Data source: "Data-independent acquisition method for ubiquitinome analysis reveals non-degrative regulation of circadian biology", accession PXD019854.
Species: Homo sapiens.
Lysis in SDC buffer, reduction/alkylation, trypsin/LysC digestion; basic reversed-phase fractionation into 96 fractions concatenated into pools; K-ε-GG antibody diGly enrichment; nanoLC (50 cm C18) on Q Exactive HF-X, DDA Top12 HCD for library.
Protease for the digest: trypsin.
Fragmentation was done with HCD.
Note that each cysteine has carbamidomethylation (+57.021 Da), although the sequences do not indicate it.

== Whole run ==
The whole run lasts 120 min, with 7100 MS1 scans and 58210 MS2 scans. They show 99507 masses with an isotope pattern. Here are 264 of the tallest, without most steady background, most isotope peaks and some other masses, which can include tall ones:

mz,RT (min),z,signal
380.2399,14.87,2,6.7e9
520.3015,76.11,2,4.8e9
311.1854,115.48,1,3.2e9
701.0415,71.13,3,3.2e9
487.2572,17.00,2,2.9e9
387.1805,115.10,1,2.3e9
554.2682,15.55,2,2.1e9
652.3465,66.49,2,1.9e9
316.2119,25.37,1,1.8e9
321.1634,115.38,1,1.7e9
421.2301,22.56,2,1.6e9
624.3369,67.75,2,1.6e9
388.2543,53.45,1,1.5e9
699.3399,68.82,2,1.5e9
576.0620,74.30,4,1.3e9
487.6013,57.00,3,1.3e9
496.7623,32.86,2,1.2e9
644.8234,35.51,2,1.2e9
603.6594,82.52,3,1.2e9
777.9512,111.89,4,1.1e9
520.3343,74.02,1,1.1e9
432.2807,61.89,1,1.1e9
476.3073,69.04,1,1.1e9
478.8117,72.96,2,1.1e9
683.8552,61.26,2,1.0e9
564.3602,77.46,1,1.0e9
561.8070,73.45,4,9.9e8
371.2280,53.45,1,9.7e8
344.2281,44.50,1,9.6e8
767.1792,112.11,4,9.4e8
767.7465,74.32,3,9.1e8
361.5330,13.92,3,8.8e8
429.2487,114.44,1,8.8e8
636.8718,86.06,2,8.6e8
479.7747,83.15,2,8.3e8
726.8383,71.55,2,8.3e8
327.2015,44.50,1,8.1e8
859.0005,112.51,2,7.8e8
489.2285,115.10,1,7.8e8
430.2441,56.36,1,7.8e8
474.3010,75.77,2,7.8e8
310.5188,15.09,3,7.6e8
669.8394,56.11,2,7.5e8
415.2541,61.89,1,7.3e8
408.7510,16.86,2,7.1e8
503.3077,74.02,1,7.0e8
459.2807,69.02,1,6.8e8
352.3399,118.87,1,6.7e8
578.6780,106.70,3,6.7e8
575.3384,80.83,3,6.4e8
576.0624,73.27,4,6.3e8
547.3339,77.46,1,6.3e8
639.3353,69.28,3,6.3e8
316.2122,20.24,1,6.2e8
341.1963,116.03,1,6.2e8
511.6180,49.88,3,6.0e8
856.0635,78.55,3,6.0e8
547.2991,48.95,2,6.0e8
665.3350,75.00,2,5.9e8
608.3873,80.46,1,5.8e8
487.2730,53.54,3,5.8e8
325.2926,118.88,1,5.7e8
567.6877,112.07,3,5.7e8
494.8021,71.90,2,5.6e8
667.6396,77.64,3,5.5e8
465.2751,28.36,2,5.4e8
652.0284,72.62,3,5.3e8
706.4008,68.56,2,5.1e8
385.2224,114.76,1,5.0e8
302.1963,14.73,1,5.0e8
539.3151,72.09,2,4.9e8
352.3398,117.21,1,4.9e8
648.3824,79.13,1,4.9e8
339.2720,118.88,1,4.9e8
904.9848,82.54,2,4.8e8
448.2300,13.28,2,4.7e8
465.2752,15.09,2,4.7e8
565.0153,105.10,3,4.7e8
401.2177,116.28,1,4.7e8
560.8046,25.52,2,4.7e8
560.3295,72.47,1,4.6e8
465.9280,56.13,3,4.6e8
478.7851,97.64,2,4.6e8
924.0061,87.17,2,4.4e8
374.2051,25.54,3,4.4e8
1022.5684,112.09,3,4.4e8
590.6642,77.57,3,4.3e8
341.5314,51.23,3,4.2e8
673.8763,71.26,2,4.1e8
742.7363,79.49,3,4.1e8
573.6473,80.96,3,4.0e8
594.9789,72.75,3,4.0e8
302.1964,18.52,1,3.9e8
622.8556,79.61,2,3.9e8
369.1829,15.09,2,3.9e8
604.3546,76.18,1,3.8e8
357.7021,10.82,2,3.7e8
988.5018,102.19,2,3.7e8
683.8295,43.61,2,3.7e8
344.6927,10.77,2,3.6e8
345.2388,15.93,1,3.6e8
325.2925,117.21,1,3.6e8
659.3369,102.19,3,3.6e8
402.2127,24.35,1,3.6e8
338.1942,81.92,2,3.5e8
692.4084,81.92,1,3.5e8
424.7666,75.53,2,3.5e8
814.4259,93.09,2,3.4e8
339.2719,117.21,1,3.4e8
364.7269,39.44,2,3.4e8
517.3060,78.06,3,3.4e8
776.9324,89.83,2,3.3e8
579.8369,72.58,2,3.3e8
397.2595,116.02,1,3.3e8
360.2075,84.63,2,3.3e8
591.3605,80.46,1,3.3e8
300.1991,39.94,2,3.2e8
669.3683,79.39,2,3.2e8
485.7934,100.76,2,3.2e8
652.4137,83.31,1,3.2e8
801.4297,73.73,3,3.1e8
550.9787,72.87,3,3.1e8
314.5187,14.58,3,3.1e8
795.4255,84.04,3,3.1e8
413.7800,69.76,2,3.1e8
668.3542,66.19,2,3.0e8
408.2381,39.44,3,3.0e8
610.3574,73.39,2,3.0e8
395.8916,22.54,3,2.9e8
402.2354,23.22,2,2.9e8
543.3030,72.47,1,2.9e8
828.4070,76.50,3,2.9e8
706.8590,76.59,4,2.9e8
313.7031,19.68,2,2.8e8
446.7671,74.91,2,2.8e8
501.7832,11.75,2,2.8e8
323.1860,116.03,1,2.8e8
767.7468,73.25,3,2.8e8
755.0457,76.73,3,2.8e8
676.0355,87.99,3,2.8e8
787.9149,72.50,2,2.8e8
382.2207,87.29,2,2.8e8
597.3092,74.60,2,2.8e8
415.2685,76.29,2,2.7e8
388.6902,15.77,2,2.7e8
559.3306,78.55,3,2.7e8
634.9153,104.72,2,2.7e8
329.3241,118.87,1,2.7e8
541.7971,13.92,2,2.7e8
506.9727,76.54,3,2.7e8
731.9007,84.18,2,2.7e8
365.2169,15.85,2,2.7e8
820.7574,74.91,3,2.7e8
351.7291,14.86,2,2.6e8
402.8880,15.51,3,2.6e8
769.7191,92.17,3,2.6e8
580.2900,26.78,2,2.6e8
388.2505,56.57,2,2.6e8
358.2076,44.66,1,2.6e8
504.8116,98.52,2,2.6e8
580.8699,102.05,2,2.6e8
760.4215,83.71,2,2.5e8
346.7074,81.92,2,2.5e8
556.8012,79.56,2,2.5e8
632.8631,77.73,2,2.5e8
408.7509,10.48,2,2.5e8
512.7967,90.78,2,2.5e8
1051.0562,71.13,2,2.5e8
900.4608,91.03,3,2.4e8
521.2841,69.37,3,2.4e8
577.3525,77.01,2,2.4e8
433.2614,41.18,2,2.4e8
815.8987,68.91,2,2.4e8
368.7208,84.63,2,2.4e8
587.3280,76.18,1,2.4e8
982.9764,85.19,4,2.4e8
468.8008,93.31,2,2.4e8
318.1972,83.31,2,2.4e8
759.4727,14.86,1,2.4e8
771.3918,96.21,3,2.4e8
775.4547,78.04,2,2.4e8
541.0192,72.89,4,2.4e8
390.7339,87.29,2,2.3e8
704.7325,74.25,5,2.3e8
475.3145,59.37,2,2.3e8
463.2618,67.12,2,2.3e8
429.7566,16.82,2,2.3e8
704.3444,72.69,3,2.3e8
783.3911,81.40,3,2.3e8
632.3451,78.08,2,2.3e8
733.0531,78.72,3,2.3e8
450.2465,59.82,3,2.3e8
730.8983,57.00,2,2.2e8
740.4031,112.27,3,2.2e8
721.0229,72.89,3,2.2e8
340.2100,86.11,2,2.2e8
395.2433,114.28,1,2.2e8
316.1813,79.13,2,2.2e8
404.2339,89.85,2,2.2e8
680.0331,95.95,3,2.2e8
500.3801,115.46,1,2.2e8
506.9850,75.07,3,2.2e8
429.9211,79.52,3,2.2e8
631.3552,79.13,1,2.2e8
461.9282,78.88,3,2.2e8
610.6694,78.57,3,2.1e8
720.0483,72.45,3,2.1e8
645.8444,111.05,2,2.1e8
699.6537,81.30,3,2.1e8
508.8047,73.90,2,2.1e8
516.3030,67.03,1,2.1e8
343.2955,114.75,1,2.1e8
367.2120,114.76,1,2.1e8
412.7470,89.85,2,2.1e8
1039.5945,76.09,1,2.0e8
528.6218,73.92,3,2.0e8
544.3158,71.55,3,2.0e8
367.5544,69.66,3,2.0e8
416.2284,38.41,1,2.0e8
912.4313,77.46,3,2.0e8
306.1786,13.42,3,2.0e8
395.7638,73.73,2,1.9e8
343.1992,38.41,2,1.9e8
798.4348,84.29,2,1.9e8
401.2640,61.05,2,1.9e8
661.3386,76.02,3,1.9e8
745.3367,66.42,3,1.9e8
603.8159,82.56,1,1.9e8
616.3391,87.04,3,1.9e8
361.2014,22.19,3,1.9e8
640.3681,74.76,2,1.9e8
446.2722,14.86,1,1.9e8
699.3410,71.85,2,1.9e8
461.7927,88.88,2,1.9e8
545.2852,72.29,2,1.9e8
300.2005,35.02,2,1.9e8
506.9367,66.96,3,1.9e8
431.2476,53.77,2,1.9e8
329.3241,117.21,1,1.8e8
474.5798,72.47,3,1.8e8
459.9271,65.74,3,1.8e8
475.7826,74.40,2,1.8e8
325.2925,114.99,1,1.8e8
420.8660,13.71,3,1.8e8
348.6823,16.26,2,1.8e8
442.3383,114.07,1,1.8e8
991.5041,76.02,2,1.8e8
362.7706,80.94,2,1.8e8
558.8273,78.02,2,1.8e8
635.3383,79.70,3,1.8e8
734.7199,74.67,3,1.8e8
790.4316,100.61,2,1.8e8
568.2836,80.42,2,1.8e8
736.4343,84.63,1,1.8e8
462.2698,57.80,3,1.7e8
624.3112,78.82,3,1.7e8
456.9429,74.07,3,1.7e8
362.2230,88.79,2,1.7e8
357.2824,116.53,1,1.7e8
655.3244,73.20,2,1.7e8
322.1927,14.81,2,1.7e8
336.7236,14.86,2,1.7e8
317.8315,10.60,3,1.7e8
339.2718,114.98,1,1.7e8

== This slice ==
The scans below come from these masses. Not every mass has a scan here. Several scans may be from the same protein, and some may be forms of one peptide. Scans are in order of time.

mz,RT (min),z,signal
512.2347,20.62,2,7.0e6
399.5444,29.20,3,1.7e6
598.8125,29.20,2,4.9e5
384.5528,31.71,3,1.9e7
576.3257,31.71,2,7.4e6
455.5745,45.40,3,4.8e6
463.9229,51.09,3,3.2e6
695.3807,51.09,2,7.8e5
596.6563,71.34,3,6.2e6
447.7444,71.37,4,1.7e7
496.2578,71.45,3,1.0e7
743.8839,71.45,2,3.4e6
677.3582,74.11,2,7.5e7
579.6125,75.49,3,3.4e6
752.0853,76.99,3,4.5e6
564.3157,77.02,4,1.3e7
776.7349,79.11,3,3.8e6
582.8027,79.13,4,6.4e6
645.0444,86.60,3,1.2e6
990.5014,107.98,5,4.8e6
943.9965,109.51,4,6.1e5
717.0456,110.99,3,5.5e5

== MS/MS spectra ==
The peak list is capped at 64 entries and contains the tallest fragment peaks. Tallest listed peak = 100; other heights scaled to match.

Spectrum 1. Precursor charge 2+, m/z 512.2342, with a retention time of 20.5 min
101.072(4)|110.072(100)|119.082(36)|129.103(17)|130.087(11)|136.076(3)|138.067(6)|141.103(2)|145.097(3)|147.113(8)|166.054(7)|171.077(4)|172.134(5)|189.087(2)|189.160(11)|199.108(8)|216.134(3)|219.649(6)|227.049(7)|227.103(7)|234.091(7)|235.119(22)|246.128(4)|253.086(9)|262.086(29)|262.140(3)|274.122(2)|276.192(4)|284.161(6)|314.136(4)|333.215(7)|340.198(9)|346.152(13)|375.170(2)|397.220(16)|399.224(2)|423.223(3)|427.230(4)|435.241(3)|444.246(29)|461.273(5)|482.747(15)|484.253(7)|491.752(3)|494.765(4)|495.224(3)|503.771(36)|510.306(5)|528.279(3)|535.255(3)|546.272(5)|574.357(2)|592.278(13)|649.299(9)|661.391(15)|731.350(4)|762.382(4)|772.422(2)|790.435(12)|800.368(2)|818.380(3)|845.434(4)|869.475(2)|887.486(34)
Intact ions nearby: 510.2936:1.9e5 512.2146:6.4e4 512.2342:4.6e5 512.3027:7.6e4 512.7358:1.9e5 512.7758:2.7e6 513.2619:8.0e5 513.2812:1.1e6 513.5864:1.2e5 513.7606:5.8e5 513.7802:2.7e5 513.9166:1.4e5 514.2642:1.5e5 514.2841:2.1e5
Best match: TCLGPK[GG]SM[Oxidation], probable, 90%
Protein: T-complex protein 1 subunit gamma (CCT3, P49368)
Fragment ions: y1 = 166.05, y2-CH4SO = 189.09, a2 = 234.09, y2 = 253.09, b2 = 262.09, b3 = 375.17, y3 = 495.22, y4-CH4SO = 528.28, y4 = 592.28, y5 = 649.30, y6 = 762.38

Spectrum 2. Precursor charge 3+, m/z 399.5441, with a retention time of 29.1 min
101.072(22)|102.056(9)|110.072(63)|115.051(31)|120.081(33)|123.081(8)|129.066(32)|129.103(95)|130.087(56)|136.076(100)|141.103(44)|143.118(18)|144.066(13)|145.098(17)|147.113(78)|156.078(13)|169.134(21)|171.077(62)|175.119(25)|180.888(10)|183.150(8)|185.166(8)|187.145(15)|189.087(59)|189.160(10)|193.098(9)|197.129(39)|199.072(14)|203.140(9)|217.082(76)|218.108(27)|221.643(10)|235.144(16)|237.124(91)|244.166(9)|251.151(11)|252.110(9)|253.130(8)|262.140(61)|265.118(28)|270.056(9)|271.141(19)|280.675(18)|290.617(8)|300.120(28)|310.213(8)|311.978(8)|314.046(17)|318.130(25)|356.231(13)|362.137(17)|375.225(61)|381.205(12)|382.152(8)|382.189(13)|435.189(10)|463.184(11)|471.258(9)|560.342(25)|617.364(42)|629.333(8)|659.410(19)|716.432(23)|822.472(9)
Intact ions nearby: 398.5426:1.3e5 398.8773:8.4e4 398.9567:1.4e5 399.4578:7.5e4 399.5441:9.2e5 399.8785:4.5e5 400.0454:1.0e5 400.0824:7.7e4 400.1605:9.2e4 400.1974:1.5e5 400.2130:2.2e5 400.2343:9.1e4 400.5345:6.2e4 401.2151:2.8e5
Best match: TDTYVK[GG]LDK, confident, 99%
Protein: DNA replication factor Cdt1 (CDT1, Q9H211)
Fragment ions: y1-H2O = 129.10, y1-NH3 = 130.09, imm. Y = 136.08, y1 = 147.11, a2 = 189.09, b2-H2O = 199.07, b2 = 217.08, y2 = 262.14, b3-H2O = 300.12, b3 = 318.13, y3 = 375.23, b4-H2O = 463.18, K[GG]LD internal = 471.26, y4 = 617.36, y5 = 716.43

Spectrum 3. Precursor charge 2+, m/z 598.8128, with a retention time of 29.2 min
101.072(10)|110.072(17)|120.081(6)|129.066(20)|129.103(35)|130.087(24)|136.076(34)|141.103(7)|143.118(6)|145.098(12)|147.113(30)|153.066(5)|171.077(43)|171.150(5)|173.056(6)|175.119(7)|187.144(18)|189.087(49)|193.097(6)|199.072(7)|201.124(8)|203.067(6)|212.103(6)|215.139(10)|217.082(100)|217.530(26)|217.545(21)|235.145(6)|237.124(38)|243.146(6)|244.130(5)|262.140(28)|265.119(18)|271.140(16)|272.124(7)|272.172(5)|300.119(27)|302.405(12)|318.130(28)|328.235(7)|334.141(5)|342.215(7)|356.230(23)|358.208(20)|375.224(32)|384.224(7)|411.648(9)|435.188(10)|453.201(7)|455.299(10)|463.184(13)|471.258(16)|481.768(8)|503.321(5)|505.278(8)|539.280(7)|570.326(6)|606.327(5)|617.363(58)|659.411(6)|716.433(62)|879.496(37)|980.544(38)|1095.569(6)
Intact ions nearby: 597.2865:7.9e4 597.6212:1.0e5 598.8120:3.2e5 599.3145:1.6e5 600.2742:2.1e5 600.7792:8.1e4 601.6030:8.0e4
The same neutral mass as scan 2, at another charge and at about the same time. The peaks in common include that scan's b2, b3, y1, y2, y3, y4 and y5.
Best match: TDTYVK[GG]LDK, confident, 99%
Protein: DNA replication factor Cdt1 (CDT1, Q9H211)
Fragment ions: y1-H2O = 129.10, y1-NH3 = 130.09, imm. Y = 136.08, y1 = 147.11, a2 = 189.09, b2-H2O = 199.07, b2 = 217.08, TY-CO internal = 237.12, y2-H2O = 244.13, y2 = 262.14, TY internal = 265.12, b3-H2O = 300.12, b3 = 318.13, K[GG]L-CO internal = 328.24, VK[GG] internal = 342.22, K[GG]L internal = 356.23, y3 = 375.22, VK[GG]L internal = 455.30, b4-H2O = 463.18, K[GG]LD internal = 471.26, y7-H2O++ = 481.77, YVK[GG] internal = 505.28, y8-H2O++ = 539.28, VK[GG]LD internal = 570.33, TYVK[GG] internal = 606.33, y4 = 617.36, y5 = 716.43, y6 = 879.50, y7 = 980.54, y8 = 1095.57

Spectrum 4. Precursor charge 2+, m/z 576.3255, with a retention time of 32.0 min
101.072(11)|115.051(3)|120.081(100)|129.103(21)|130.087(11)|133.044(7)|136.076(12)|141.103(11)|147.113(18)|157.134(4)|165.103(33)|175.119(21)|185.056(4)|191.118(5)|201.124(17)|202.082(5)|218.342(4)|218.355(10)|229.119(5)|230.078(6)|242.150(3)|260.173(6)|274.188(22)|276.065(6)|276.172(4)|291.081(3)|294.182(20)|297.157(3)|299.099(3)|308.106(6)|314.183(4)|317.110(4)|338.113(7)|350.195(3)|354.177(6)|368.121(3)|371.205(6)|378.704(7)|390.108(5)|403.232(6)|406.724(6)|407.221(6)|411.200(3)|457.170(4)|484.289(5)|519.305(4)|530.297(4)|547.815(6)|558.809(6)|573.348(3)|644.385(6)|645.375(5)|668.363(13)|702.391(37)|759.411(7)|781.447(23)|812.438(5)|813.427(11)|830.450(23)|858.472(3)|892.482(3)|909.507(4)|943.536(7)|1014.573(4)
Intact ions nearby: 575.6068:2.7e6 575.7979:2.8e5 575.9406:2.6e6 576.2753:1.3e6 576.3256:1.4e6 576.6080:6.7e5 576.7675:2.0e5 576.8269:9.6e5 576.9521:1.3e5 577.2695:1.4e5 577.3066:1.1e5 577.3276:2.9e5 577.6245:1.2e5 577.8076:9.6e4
Best match: K[GG]QLSSTVFK, confident, 99%
Protein: Fanconi anemia group D2 protein (FANCD2, Q9BXW9)
Fragment ions: imm. Q = 101.07, imm. F = 120.08, y1-H2O = 129.10, y1-NH3 = 130.09, y1 = 147.11, y2-H2O = 276.17, y2 = 294.18, b2-NH3 = 354.18, b2 = 371.21, b3 = 484.29, y6 = 668.36, y7 = 781.45, b7 = 858.47, y8-NH3 = 892.48, y8 = 909.51

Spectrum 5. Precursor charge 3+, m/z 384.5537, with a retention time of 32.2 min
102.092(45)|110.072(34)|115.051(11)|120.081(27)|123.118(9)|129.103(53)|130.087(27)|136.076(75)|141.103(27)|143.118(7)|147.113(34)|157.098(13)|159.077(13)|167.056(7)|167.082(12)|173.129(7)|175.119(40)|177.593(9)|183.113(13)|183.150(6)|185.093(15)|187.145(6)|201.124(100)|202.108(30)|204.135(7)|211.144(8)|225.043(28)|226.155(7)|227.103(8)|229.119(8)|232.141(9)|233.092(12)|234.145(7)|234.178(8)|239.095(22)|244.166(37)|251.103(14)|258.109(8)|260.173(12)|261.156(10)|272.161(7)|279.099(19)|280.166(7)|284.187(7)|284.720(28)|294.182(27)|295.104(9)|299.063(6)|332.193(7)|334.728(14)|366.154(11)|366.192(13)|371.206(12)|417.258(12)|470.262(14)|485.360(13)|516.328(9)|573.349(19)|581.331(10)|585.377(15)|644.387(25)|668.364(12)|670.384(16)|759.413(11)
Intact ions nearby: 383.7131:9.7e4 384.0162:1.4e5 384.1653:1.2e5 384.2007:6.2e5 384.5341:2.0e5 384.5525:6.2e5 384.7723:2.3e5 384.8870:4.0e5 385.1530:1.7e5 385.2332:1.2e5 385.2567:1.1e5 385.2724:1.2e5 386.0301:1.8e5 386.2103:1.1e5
Same neutral mass as scan 4, at another charge and at about the same time. The peaks in common include that scan's b2, y1, y2 and y6.
Best match: K[GG]QLSSTVFK, probable, 90%
Protein: Fanconi anemia group D2 protein (FANCD2, Q9BXW9)
Fragment ions: imm. F = 120.08, y1-H2O = 129.10, y1-NH3 = 130.09, y1 = 147.11, b2-NH3++ = 177.59, y7+++ = 261.16, y2 = 294.18, b2 = 371.21, y5 = 581.33, y6 = 668.36

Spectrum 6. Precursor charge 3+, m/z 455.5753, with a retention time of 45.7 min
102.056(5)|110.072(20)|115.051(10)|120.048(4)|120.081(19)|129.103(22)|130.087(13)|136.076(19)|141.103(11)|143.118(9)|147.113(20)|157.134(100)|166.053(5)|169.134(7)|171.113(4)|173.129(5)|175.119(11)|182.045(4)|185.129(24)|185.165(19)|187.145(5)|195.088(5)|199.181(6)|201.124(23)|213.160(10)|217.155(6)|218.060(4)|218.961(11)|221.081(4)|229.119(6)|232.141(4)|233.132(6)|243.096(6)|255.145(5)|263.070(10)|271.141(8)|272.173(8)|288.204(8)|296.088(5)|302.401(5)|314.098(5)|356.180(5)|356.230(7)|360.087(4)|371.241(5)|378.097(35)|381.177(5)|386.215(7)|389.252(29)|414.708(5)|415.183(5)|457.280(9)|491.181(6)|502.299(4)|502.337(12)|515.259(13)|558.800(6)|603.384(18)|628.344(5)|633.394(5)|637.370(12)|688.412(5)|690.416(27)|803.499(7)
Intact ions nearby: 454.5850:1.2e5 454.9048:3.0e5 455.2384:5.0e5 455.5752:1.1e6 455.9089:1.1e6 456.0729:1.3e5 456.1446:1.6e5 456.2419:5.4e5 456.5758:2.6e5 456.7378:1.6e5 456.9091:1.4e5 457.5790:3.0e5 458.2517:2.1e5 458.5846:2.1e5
Best match: ALDDM[Oxidation]ISTLK[GG]K, confident, 99%
Protein: T-complex protein 1 subunit gamma (CCT3, P49368)
Fragment ions: y1-H2O = 129.10, y1-NH3 = 130.09, y1 = 147.11, a2 = 157.13, b2 = 185.13, y2-H2O = 371.24, DDM[Oxidation] internal = 378.10, y2 = 389.25, b4 = 415.18, TLK[GG] internal = 457.28, LDDM[Oxidation] internal = 491.18, y3 = 502.34, y4 = 603.38, y5 = 690.42, y6 = 803.50

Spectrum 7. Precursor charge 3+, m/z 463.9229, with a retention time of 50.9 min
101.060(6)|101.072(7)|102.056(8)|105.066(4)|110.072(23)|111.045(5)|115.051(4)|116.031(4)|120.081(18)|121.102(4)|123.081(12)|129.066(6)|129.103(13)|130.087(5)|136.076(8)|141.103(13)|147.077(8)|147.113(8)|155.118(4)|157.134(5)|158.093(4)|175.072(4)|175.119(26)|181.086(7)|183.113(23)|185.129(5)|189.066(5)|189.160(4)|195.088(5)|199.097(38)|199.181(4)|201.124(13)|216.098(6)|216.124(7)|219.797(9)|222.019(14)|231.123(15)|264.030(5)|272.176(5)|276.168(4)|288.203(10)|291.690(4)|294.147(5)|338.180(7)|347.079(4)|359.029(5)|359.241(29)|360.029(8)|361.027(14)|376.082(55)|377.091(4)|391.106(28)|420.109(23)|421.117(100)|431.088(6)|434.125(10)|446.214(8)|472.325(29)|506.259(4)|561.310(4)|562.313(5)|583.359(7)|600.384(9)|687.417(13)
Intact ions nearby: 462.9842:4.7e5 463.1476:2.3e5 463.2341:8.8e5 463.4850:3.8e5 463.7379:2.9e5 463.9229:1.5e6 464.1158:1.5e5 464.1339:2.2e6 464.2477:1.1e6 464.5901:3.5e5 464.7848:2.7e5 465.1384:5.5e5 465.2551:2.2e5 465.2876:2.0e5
Best match: M[Oxidation]EK[GG]ALSQLALR, confident, 99%
Protein: DNA replication factor Cdt1 (CDT1, Q9H211)
Fragment ions: imm. Q = 101.07, imm. E = 102.06, y1-NH3 = 158.09, y1 = 175.12, y2 = 288.20, y3 = 359.24, y4 = 472.33, y5-NH3 = 583.36, y5 = 600.38, y6 = 687.42

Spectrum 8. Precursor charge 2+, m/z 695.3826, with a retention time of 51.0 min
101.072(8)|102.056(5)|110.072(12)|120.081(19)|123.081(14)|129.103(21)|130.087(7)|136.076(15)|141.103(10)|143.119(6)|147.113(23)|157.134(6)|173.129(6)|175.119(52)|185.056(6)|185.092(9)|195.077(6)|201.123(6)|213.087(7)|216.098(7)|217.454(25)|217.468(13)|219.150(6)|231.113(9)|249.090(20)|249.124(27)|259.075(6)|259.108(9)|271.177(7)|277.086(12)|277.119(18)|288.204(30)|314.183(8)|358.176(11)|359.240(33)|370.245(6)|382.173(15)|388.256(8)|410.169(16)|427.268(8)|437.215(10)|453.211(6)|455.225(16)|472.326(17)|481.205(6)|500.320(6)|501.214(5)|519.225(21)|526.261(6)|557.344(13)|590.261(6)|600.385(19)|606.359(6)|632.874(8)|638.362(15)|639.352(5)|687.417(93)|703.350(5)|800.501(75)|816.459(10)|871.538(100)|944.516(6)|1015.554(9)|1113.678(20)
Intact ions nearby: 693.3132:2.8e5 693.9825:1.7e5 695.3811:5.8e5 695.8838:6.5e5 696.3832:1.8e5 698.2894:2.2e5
Same neutral mass as scan 7, at another charge and at about the same time. Shared peaks include that scan's y1, y2, y3, y4, y5 and y6.
Best match: M[Oxidation]EK[GG]ALSQLALR, confident, 99%
Protein: DNA replication factor Cdt1 (CDT1, Q9H211)
Fragment ions: imm. Q = 101.07, imm. E = 102.06, LS-CO internal = 173.13, y1 = 175.12, LS internal = 201.12, b2-CH4SO = 213.09, SQ internal = 216.10, a2 = 249.09, b2-H2O = 259.08, y2-NH3 = 271.18, b2 = 277.09, y2 = 288.20, K[GG]A internal = 314.18, y3 = 359.24, y8-H2O++ = 427.27, b3-CH4SO = 455.23, y4 = 472.33, b3-H2O = 501.21, b3 = 519.23, b4-CH4SO = 526.26, y9++ = 557.34, b4 = 590.26, y5 = 600.39, b5-CH4SO = 639.35, y6 = 687.42, b5 = 703.35, y7 = 800.50, y8 = 871.54, y9 = 1113.68

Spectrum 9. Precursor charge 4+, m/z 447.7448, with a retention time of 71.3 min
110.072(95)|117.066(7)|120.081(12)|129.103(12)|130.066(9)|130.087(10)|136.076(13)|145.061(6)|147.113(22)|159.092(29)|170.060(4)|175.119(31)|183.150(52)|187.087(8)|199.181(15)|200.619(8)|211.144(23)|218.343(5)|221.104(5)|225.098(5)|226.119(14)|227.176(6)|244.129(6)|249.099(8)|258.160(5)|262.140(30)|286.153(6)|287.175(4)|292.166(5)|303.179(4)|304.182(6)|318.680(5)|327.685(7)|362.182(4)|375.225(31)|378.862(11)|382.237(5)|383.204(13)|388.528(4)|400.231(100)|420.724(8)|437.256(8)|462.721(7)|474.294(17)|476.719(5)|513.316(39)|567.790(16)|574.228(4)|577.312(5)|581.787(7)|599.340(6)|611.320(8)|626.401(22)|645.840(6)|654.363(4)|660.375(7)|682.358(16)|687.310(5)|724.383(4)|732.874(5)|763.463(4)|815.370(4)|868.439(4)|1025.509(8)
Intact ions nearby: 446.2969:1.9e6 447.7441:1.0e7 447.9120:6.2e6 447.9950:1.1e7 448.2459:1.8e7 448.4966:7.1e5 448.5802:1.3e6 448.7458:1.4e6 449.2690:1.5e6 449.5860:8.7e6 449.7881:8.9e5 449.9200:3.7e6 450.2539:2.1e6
Best match: PLLSSHFDQHLLPQR, confident, 99%
Protein: Zinc finger protein 687 (ZNF687, Q8N1G0)
Fragment ions: imm. H = 110.07, imm. F = 120.08, y1 = 175.12, a2 = 183.15, LL-CO internal = 199.18, y3++ = 200.62, b2 = 211.14, SH internal = 225.10, PQ internal = 226.12, LL internal = 227.18, y2-NH3 = 286.15, y2 = 303.18, y6++ = 382.24, y3-NH3 = 383.20, y3 = 400.23, y4 = 513.32, y9++ = 577.31, b10++ = 581.79, y5 = 626.40, y10++ = 645.84, y12++ = 732.87, y6 = 763.46, b9 = 1025.51

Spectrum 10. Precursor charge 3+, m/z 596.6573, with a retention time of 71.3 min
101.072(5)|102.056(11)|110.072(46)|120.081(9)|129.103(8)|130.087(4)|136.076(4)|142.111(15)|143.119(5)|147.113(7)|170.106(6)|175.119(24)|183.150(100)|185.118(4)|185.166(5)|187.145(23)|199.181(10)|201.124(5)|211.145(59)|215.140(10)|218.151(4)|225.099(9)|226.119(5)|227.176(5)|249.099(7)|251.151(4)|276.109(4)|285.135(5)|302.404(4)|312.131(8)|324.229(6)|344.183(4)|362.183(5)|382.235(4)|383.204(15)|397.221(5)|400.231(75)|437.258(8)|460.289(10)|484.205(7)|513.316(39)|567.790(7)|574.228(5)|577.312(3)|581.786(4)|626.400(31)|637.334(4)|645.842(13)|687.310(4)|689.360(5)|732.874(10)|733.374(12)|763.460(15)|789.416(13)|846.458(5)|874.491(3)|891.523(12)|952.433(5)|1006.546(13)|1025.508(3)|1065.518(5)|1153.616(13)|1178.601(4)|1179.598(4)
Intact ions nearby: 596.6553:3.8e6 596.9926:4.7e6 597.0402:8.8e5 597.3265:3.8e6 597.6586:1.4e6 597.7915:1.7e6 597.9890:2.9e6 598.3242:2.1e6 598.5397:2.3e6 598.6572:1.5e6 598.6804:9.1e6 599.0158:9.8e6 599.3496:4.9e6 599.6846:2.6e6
Same neutral mass as scan 9, at another charge and at about the same time. The peaks in common include scan 9's y3, y4, y5, y6, y6++, y9++, y10++ and y12++.
Best match: PLLSSHFDQHLLPQR, confident, 99%
Protein: Zinc finger protein 687 (ZNF687, Q8N1G0)
Fragment ions: imm. Q = 101.07, imm. H = 110.07, imm. F = 120.08, y1 = 175.12, a2 = 183.15, LL-CO internal = 199.18, LS internal = 201.12, b2 = 211.15, SH internal = 225.10, PQ internal = 226.12, LL internal = 227.18, HL internal = 251.15, HF internal = 285.14, SSH internal = 312.13, b3 = 324.23, y6++ = 382.24, y3-NH3 = 383.20, y3 = 400.23, y4 = 513.32, y9++ = 577.31, b10++ = 581.79, y5 = 626.40, y10-NH3++ = 637.33, y10++ = 645.84, y11++ = 689.36, y12++ = 732.87, y12++ isotope = 733.37, y6 = 763.46, y13++ = 789.42, y7-NH3 = 874.49, y7 = 891.52, y8 = 1006.55, b9 = 1025.51, y9 = 1153.62

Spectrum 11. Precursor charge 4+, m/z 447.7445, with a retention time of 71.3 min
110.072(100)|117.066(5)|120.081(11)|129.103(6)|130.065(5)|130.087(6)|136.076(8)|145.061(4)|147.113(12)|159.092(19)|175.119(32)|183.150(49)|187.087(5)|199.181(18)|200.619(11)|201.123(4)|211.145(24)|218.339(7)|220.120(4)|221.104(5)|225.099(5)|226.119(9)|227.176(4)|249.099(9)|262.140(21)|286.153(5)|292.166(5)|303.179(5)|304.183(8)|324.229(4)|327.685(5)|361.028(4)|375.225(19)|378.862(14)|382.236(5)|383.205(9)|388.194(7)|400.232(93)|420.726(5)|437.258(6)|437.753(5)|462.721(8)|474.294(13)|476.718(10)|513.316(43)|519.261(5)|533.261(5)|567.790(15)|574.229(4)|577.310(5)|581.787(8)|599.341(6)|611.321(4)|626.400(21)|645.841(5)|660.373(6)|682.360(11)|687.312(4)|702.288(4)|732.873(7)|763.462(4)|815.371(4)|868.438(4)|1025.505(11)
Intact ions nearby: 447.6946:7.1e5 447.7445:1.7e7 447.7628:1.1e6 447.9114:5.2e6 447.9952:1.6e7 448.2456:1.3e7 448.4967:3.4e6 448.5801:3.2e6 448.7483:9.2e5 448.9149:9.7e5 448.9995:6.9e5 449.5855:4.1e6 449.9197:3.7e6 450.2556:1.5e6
The same neutral mass as scan 10, at another charge and at about the same time. Recurring here: that scan's y3, y4, y5, y6, y6++, y9++, y10++ and y12++.
Best match: PLLSSHFDQHLLPQR, confident, 99%
Protein: Zinc finger protein 687 (ZNF687, Q8N1G0)
Fragment ions: imm. H = 110.07, imm. F = 120.08, y1 = 175.12, a2 = 183.15, LL-CO internal = 199.18, y3++ = 200.62, LS internal = 201.12, b2 = 211.15, SH internal = 225.10, PQ internal = 226.12, LL internal = 227.18, y2-NH3 = 286.15, y2 = 303.18, b3 = 324.23, y6++ = 382.24, y3-NH3 = 383.21, b10+++ = 388.19, y3 = 400.23, y7-NH3++ = 437.75, y4 = 513.32, y9++ = 577.31, b10++ = 581.79, y5 = 626.40, y10++ = 645.84, y12++ = 732.87, y6 = 763.46, b9 = 1025.51

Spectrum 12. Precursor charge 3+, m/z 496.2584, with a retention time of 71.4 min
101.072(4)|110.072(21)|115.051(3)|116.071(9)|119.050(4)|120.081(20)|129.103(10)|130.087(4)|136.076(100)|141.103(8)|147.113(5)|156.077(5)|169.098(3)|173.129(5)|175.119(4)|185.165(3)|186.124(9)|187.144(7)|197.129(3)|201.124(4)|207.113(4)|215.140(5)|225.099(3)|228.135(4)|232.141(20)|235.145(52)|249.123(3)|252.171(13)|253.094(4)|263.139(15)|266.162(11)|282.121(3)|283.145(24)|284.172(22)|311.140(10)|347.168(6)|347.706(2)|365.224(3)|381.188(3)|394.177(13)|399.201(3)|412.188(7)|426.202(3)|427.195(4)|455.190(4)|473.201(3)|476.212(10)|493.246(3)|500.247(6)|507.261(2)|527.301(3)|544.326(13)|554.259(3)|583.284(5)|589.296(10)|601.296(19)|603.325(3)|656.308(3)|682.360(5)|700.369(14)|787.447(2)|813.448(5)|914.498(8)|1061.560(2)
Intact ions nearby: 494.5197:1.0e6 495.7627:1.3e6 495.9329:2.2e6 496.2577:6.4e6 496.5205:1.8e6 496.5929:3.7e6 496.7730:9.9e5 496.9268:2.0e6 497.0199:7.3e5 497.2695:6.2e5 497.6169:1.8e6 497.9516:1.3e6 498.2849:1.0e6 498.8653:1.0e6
Best match: YVYFTIVTTDHK, confident, 99%
Protein: Pleckstrin homology-like domain family A member 2 (PHLDA2, Q53GA4)
Fragment ions: imm. H = 110.07, imm. F = 120.08, y1-H2O = 129.10, y1-NH3 = 130.09, imm. Y = 136.08, y1 = 147.11, VT-CO internal = 173.13, TI-CO internal = 187.14, TI-H2O internal = 197.13, VT internal = 201.12, TI internal = 215.14, DH-CO internal = 225.10, a2 = 235.15, FT internal = 249.12, DH internal = 253.09, b2 = 263.14, y2-H2O = 266.16, YF-CO internal = 283.15, y2 = 284.17, YF internal = 311.14, y3-H2O = 381.19, YFT-H2O internal = 394.18, y3 = 399.20, YFT internal = 412.19, b3 = 426.20, TTDH internal = 455.19, y4 = 500.25, y5-H2O = 583.28, y5 = 601.30, b5-H2O = 656.31, y6-H2O = 682.36, y6 = 700.37, y7 = 813.45, y8 = 914.50, y9 = 1061.56

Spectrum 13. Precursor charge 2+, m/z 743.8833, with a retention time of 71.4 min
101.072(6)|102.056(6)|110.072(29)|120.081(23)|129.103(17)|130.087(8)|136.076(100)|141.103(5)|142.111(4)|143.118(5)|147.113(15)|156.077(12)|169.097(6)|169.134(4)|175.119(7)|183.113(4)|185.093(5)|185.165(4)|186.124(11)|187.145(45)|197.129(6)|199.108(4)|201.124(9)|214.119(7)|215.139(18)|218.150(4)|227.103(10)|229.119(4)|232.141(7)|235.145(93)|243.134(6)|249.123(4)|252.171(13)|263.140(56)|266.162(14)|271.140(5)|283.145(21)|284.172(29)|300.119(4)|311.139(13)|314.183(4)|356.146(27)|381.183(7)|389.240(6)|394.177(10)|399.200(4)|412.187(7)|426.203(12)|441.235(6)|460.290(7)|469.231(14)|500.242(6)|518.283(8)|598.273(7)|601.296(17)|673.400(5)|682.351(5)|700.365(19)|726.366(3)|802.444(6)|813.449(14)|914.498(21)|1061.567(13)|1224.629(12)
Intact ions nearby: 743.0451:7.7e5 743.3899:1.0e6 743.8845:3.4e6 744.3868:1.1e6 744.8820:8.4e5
Same neutral mass as scan 12, in a different charge state and at about the same time. The peaks in common include scan 12's y2, y3, y4, y5, y6, y7, y8 and y9.
Best match: YVYFTIVTTDHK, confident, 99%
Protein: Pleckstrin homology-like domain family A member 2 (PHLDA2, Q53GA4)
Fragment ions: imm. H = 110.07, imm. F = 120.08, y1-H2O = 129.10, y1-NH3 = 130.09, imm. Y = 136.08, y1 = 147.11, VT-H2O internal = 183.11, TI-CO internal = 187.15, TI-H2O internal = 197.13, VT internal = 201.12, TI internal = 215.14, a2 = 235.15, FT internal = 249.12, b2 = 263.14, y2-H2O = 266.16, YF-CO internal = 283.15, y2 = 284.17, YF internal = 311.14, YFT-H2O internal = 394.18, y3 = 399.20, YFT internal = 412.19, b3 = 426.20, y4 = 500.24, y5 = 601.30, y6-H2O = 682.35, y6 = 700.37, y7 = 813.45, y8 = 914.50, y9 = 1061.57, y10 = 1224.63

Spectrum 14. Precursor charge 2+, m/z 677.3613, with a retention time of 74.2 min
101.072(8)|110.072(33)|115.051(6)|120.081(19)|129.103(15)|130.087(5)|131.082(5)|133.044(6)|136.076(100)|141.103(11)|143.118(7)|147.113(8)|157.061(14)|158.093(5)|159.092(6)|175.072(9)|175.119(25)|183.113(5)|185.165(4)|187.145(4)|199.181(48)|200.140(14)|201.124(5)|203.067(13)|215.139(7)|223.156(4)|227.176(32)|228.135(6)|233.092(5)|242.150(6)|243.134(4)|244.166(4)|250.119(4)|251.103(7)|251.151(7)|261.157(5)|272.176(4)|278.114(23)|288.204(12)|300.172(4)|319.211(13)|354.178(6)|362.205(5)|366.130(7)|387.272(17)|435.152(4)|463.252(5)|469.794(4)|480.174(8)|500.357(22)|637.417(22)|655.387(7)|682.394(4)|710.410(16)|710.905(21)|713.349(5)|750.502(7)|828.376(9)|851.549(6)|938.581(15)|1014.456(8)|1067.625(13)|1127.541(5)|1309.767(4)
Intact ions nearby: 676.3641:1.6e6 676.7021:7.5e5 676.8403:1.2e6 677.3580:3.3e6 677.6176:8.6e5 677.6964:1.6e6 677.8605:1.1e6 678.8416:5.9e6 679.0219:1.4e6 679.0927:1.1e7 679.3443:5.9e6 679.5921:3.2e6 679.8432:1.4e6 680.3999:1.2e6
Best match: LIIWDSYTTNK, probable, 90%
Protein: Guanine nucleotide-binding protein G(I)/G(S)/G(T) subunit beta-2 (GNB2, P62879) (or a close relative)
Fragment ions: y1-H2O = 129.10, y1-NH3 = 130.09, imm. Y = 136.08, y1 = 147.11, imm. W = 159.09, a2 = 199.18, b2 = 227.18, y2 = 261.16, y3 = 362.21, DSY internal = 366.13, y4 = 463.25, y6 = 713.35, y7 = 828.38, y8 = 1014.46, y9 = 1127.54

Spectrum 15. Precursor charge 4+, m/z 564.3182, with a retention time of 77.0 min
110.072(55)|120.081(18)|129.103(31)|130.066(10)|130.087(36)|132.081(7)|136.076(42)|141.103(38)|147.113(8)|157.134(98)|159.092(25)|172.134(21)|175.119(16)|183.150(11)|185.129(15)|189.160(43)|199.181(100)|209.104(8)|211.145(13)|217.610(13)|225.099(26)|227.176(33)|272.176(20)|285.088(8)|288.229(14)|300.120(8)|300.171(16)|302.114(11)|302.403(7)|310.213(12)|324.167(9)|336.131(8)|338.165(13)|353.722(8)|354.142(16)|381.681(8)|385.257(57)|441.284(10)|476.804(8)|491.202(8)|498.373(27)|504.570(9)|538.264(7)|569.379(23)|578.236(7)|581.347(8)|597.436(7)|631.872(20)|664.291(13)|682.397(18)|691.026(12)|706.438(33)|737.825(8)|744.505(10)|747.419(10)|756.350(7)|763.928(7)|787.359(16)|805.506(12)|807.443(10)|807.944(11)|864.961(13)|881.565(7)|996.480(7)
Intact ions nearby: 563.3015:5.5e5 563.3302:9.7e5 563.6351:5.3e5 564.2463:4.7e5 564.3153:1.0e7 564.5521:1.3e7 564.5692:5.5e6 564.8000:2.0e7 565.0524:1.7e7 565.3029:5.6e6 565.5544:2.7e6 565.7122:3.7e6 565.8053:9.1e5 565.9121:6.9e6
Best match: LIIWDSYTTNK[GG]VHAIPLR, probable, 90%
Protein: Guanine nucleotide-binding protein G(I)/G(S)/G(T) subunit beta-2 (GNB2, P62879) (or a close relative)
Fragment ions: imm. H = 110.07, imm. Y = 136.08, imm. W = 159.09, y1 = 175.12, a2 = 199.18, b2 = 227.18, y6++ = 353.72, y3 = 385.26, y5 = 569.38, y9++ = 581.35, y10++ = 631.87, y11++ = 682.40, y6 = 706.44, y12++ = 763.93, y7 = 805.51, y13++ = 807.44, y13++ isotope = 807.94, y14++ = 864.96

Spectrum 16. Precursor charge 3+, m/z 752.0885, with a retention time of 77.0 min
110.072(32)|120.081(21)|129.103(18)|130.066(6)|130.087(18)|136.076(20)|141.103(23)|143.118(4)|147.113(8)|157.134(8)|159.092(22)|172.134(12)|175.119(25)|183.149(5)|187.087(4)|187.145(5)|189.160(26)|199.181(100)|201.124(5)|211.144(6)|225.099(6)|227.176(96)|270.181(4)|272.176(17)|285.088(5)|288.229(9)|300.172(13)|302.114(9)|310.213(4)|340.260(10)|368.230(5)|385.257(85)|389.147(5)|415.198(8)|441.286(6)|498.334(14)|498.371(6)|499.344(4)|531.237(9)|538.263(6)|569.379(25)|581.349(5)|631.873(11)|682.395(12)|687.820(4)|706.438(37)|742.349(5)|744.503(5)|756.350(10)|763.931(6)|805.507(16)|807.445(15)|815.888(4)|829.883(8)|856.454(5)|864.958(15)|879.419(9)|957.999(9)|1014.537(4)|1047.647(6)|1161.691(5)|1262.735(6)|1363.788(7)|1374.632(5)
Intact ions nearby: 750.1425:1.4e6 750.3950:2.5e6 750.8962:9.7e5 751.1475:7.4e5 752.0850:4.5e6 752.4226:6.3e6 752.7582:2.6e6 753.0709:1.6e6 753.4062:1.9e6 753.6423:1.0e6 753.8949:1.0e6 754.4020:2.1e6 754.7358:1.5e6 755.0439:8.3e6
Same neutral mass as scan 15, in a different charge state and at about the same time. Recurring here: scan 15's y6, y7, y9++, y10++, y11++, y12++, y13++ and y14++.
Best match: LIIWDSYTTNK[GG]VHAIPLR, probable, 90%
Protein: Guanine nucleotide-binding protein G(I)/G(S)/G(T) subunit beta-2 (GNB2, P62879) (or a close relative)
Fragment ions: imm. H = 110.07, imm. Y = 136.08, imm. W = 159.09, y1 = 175.12, IP-CO internal = 183.15, a2 = 199.18, IP internal = 211.14, b2 = 227.18, IW-CO internal = 272.18, IW internal = 300.17, WD internal = 302.11, b3 = 340.26, y3-NH3 = 368.23, y3 = 385.26, WDS internal = 389.15, IWD internal = 415.20, y5 = 569.38, y9++ = 581.35, y10++ = 631.87, y11++ = 682.40, y6 = 706.44, y12++ = 763.93, y7 = 805.51, y13++ = 807.45, y14++ = 864.96, y15++ = 958.00, y16++ = 1014.54, y8 = 1047.65, y9 = 1161.69, y10 = 1262.74, y11 = 1363.79

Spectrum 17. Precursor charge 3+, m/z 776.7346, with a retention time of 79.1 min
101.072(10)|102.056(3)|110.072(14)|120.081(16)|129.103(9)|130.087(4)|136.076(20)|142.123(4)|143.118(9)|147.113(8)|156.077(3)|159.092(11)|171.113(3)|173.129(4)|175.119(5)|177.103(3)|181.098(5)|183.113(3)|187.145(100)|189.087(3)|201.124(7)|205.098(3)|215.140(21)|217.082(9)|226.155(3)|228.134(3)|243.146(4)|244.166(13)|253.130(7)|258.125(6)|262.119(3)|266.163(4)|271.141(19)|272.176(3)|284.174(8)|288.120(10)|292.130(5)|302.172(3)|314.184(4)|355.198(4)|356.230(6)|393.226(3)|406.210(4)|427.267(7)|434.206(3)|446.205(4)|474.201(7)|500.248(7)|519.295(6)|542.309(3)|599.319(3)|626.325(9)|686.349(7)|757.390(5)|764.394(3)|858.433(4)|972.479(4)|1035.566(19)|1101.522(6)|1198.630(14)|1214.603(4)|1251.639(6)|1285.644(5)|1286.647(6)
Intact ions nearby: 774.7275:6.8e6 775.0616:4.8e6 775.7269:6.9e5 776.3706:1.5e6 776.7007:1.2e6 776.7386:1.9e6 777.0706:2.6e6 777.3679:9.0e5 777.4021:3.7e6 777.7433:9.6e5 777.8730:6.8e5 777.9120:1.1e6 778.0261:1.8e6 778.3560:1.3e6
Best match: TISEAWIK[GG]AIENTASVSEHK, confident, 99%
Protein: Fanconi anemia group D2 protein (FANCD2, Q9BXW9)
Fragment ions: imm. E = 102.06, imm. H = 110.07, y1-H2O = 129.10, y1-NH3 = 130.09, y1 = 147.11, imm. W = 159.09, IS-CO internal = 173.13, IS-H2O internal = 183.11, a2 = 187.15, SE-CO internal = 189.09, IS internal = 201.12, b2 = 215.14, SE internal = 217.08, AW internal = 258.13, y2-H2O = 266.16, y2 = 284.17, SEA internal = 288.12, b3 = 302.17, K[GG]A internal = 314.18, IK[GG] internal = 356.23, IK[GG]A internal = 427.27, SEAW internal = 474.20, y4 = 500.25, WIK[GG] internal = 542.31, y5 = 599.32, y6 = 686.35, y7 = 757.39, y13++ = 764.39, y8 = 858.43, y9 = 972.48, y10 = 1101.52, y11 = 1214.60, y12 = 1285.64, y12 isotope = 1286.65

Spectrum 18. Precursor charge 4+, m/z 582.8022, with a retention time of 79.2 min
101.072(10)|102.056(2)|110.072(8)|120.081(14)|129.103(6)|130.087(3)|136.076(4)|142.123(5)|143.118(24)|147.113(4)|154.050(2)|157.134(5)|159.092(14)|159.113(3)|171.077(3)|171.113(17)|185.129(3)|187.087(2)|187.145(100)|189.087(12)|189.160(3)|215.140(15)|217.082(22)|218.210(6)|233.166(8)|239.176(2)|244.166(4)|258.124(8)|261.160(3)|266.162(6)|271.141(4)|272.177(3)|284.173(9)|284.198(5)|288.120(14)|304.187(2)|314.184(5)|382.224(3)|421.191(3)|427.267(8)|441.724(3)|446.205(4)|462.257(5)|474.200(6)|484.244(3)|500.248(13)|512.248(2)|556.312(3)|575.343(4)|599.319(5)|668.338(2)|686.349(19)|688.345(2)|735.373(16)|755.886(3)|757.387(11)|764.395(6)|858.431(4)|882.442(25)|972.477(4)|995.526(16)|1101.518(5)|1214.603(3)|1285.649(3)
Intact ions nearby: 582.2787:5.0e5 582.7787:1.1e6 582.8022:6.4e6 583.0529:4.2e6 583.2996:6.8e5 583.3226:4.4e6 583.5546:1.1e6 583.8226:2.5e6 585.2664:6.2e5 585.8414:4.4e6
Same neutral mass as scan 17, at another charge and at about the same time. Recurring here: scan 17's y6, y7, y8, y9, y10, y11, y12 and y13++.
Best match: TISEAWIK[GG]AIENTASVSEHK, confident, 99%
Protein: Fanconi anemia group D2 protein (FANCD2, Q9BXW9)
Fragment ions: imm. E = 102.06, imm. H = 110.07, y1-H2O = 129.10, y1-NH3 = 130.09, y1 = 147.11, AI-CO internal = 157.13, imm. W = 159.09, AI internal = 185.13, a2 = 187.15, SE-CO internal = 189.09, b2 = 215.14, SE internal = 217.08, AW internal = 258.12, y2-H2O = 266.16, y2 = 284.17, SEA internal = 288.12, K[GG]A internal = 314.18, IK[GG]A internal = 427.27, SEAW internal = 474.20, b5-H2O = 484.24, y4 = 500.25, K[GG]AIE internal = 556.31, y5 = 599.32, y6-H2O = 668.34, y6 = 686.35, y13-NH3++ = 755.89, y7 = 757.39, y13++ = 764.40, y8 = 858.43, y9 = 972.48, y10 = 1101.52, y11 = 1214.60, y12 = 1285.65

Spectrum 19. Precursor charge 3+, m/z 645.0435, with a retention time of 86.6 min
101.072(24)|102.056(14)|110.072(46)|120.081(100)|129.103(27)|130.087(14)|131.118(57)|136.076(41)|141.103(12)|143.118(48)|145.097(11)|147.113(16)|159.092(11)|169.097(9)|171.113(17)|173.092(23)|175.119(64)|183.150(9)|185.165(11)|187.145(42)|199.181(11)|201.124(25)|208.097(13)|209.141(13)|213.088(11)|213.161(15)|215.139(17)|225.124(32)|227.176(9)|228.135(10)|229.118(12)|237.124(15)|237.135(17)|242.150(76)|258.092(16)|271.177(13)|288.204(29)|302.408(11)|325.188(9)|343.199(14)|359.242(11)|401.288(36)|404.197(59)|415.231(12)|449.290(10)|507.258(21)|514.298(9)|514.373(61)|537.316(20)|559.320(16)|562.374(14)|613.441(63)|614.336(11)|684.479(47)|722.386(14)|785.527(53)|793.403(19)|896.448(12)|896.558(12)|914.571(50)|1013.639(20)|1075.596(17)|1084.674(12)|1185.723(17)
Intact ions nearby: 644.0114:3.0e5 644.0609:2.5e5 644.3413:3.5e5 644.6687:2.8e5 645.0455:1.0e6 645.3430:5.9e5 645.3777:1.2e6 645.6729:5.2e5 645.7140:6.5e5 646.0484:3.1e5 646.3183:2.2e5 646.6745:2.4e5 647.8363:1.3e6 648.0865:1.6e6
Best match: LQTYK[GG]TAVETAVLLLR, confident, 99%
Protein: T-complex protein 1 subunit gamma (CCT3, P49368)
Fragment ions: imm. Q = 101.07, imm. E = 102.06, imm. Y = 136.08, AV-CO internal = 143.12, TA-CO internal = 145.10, AV internal = 171.11, TA internal = 173.09, y1 = 175.12, VL-CO internal = 185.17, LL-CO internal = 199.18, VE-CO internal = 201.12, VL internal = 213.16, b2-NH3 = 225.12, LL internal = 227.18, VE internal = 229.12, b2 = 242.15, y2-NH3 = 271.18, y2 = 288.20, b3-H2O = 325.19, b3 = 343.20, y3 = 401.29, K[GG]TA internal = 415.23, TYK[GG] internal = 507.26, K[GG]TAV internal = 514.30, y4 = 514.37, y5 = 613.44, y6 = 684.48, y7 = 785.53, y8-H2O = 896.56, y8 = 914.57, y9 = 1013.64, y10 = 1084.67, y11 = 1185.72

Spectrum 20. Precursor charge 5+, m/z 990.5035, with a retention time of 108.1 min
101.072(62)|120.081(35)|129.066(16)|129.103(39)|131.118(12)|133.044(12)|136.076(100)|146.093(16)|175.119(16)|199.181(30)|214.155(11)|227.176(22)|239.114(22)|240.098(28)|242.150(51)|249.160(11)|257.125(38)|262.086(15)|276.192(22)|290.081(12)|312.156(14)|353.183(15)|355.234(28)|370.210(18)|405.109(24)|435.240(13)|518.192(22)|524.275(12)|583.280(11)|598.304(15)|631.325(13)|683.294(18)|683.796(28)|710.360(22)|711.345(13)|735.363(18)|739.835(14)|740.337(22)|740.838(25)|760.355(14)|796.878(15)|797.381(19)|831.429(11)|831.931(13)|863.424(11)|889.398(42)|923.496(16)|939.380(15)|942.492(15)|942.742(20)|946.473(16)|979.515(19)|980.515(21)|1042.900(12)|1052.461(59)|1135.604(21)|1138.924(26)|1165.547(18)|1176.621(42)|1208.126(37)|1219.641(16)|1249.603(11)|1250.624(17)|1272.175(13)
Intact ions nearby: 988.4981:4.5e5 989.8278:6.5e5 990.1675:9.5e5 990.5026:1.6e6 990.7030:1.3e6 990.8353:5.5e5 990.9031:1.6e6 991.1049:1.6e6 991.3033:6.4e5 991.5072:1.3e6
Best match: ILQM[Oxidation]EEEYIQQLCEDIIQLKPDVVITEK[GG]GISDLAQHYLM[Oxidation]R, confident, 99%
Protein: T-complex protein 1 subunit gamma (CCT3, P49368)
Fragment ions: imm. Q = 101.07, imm. C(cam) = 133.04, imm. Y = 136.08, y1 = 175.12, a2 = 199.18, LQ-CO internal = 214.16, b2 = 227.18, LQ internal = 242.15, QQ internal = 257.13, CE-CO internal = 262.09, CE internal = 290.08, y7+++ = 312.16, b3 = 355.23, IQQ internal = 370.21, CED internal = 405.11, y3 = 435.24, LCED internal = 518.19, y8++ = 524.28, y4 = 598.30, y15+++ = 631.33, y12++ = 710.36, y5 = 735.36, b6 = 760.36, y13++ = 831.43, y13++ isotope = 831.93, y6 = 863.42, b7 = 889.40, y15++ = 946.47, b8 = 1052.46, y28+++ = 1138.92, b9 = 1165.55, y29+++ = 1176.62, y20++ = 1208.13, y10 = 1249.60, y21++ = 1272.18

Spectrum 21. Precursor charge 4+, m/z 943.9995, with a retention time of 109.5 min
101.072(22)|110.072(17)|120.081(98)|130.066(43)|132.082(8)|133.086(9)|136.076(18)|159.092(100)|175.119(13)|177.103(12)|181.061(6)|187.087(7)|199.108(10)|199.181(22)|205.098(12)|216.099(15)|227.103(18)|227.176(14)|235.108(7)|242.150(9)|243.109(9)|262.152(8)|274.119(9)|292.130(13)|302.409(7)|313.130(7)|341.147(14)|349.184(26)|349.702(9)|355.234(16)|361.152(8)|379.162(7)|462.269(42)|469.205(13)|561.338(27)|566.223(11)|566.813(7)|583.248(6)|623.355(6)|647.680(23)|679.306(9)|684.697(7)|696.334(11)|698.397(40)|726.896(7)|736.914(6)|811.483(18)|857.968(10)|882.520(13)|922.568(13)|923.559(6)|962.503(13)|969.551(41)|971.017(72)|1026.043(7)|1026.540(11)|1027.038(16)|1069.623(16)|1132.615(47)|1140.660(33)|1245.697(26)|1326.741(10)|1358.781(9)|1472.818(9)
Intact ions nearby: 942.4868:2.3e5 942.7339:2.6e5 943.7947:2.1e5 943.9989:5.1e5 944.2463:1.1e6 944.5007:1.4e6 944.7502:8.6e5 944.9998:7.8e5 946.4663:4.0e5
Best match: LLQIFHGLFAWSGFSQPENQNLLYSALHVLSSR, confident, 99%
Protein: Fanconi anemia group D2 protein (FANCD2, Q9BXW9)
Fragment ions: imm. Q = 101.07, imm. H = 110.07, imm. F = 120.08, imm. Y = 136.08, imm. W = 159.09, y1 = 175.12, GF-CO internal = 177.10, PE-CO internal = 199.11, a2 = 199.18, GF internal = 205.10, SQ internal = 216.10, PE internal = 227.10, b2 = 227.18, FS internal = 235.11, LQ internal = 242.15, NQ internal = 243.11, y2 = 262.15, WS internal = 274.12, SGF internal = 292.13, PEN internal = 341.15, y3 = 349.18, y6++ = 349.70, b3 = 355.23, SGFS internal = 379.16, y4 = 462.27, QPEN internal = 469.21, y5 = 561.34, y10++ = 566.81, PENQN internal = 583.25, y11++ = 623.36, y17+++ = 647.68, PENQNL internal = 696.33, y6 = 698.40, b13-H2O++ = 726.90, y13++ = 736.91, y7 = 811.48, y15++ = 857.97, y8 = 882.52, y17-NH3++ = 962.50, y9 = 969.55, y17++ = 971.02, y18-H2O++ = 1026.04, y18-NH3++ = 1026.54, y18-NH3++ isotope = 1027.04, b9 = 1069.62, y10 = 1132.62, b10 = 1140.66, y11 = 1245.70, b11 = 1326.74, y12 = 1358.78, y13 = 1472.82

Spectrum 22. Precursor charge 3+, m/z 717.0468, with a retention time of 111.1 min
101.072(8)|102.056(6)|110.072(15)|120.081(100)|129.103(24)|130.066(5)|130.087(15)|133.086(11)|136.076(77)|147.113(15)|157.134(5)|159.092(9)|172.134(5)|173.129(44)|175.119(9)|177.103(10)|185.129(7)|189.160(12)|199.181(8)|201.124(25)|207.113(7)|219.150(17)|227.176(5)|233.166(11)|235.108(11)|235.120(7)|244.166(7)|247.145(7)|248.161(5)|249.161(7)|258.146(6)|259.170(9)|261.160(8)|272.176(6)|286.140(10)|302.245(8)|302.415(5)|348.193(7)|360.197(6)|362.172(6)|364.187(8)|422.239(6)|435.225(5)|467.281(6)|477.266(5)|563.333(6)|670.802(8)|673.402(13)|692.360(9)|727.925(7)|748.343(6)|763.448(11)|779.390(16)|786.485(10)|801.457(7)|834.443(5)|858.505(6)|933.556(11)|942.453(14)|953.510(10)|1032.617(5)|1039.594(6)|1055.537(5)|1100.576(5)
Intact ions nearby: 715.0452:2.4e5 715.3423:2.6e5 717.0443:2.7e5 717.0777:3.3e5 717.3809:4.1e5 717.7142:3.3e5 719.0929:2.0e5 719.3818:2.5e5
Best match: VFDLVM[Oxidation]LFIIYSTNTQTK, confident, 99%
Protein: Fanconi anemia group D2 protein (FANCD2, Q9BXW9)
Fragment ions: imm. Q = 101.07, imm. F = 120.08, y1-H2O = 129.10, y1-NH3 = 130.09, imm. Y = 136.08, y1 = 147.11, a2 = 219.15, b2 = 247.15, y2 = 248.16, LVM[Oxidation] internal = 360.20, b3 = 362.17, IYS internal = 364.19, y4 = 477.27, y6 = 692.36, y7 = 779.39, b7 = 834.44, y8 = 942.45, y9 = 1055.54

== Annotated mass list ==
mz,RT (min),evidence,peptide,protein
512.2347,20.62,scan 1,TCLGPK[GG]SM[Oxidation],CCT3
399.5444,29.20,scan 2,TDTYVK[GG]LDK,CDT1
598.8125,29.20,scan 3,TDTYVK[GG]LDK,CDT1
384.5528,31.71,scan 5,K[GG]QLSSTVFK,FANCD2
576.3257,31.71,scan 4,K[GG]QLSSTVFK,FANCD2
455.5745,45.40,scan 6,ALDDM[Oxidation]ISTLK[GG]K,CCT3
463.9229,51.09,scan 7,M[Oxidation]EK[GG]ALSQLALR,CDT1
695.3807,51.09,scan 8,M[Oxidation]EK[GG]ALSQLALR,CDT1
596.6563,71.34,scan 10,PLLSSHFDQHLLPQR,ZNF687
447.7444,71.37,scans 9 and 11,PLLSSHFDQHLLPQR,ZNF687
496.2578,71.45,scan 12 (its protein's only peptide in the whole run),YVYFTIVTTDHK,PHLDA2 (rests on one peptide)
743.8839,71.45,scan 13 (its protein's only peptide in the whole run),YVYFTIVTTDHK,PHLDA2 (rests on one peptide)
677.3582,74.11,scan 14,LIIWDSYTTNK,GNB2 (or a close relative)
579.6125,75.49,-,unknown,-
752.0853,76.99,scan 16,LIIWDSYTTNK[GG]VHAIPLR,GNB2 (or a close relative)
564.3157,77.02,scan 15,LIIWDSYTTNK[GG]VHAIPLR,GNB2 (or a close relative)
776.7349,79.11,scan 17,TISEAWIK[GG]AIENTASVSEHK,FANCD2
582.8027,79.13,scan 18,TISEAWIK[GG]AIENTASVSEHK,FANCD2
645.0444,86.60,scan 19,LQTYK[GG]TAVETAVLLLR,CCT3
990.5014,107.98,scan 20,ILQM[Oxidation]EEEYIQQLCEDIIQLKPDVVITEK[GG]GISDLAQHYLM[Oxidation]R,CCT3
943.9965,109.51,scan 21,LLQIFHGLFAWSGFSQPENQNLLYSALHVLSSR,FANCD2
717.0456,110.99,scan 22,VFDLVM[Oxidation]LFIIYSTNTQTK,FANCD2

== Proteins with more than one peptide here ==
- Scans 1, 6, 19 and 20: 4 peptides of T-complex protein 1 subunit gamma (CCT3, P49368). These scans cover residues 39-46, 129-139, 267-306 and 503-518 of its 545 residues.
- Scans 2, 3, 7 and 8: 2 peptides of DNA replication factor Cdt1 (CDT1, Q9H211). These scans cover residues 375-385 and 517-525 of its 546 residues.
- Scans 4, 5, 17, 18, 21 and 22: 4 peptides of Fanconi anemia group D2 protein (FANCD2, Q9BXW9). These scans cover residues 359-396, 561-569 and 1065-1097 of its 1451 residues.
- Scans 14, 15 and 16: 2 peptides of Guanine nucleotide-binding protein G(I)/G(S)/G(T) subunit beta-2 (GNB2, P62879). These scans cover residues 79-96 of its 340 residues. Each could also come from a close relative.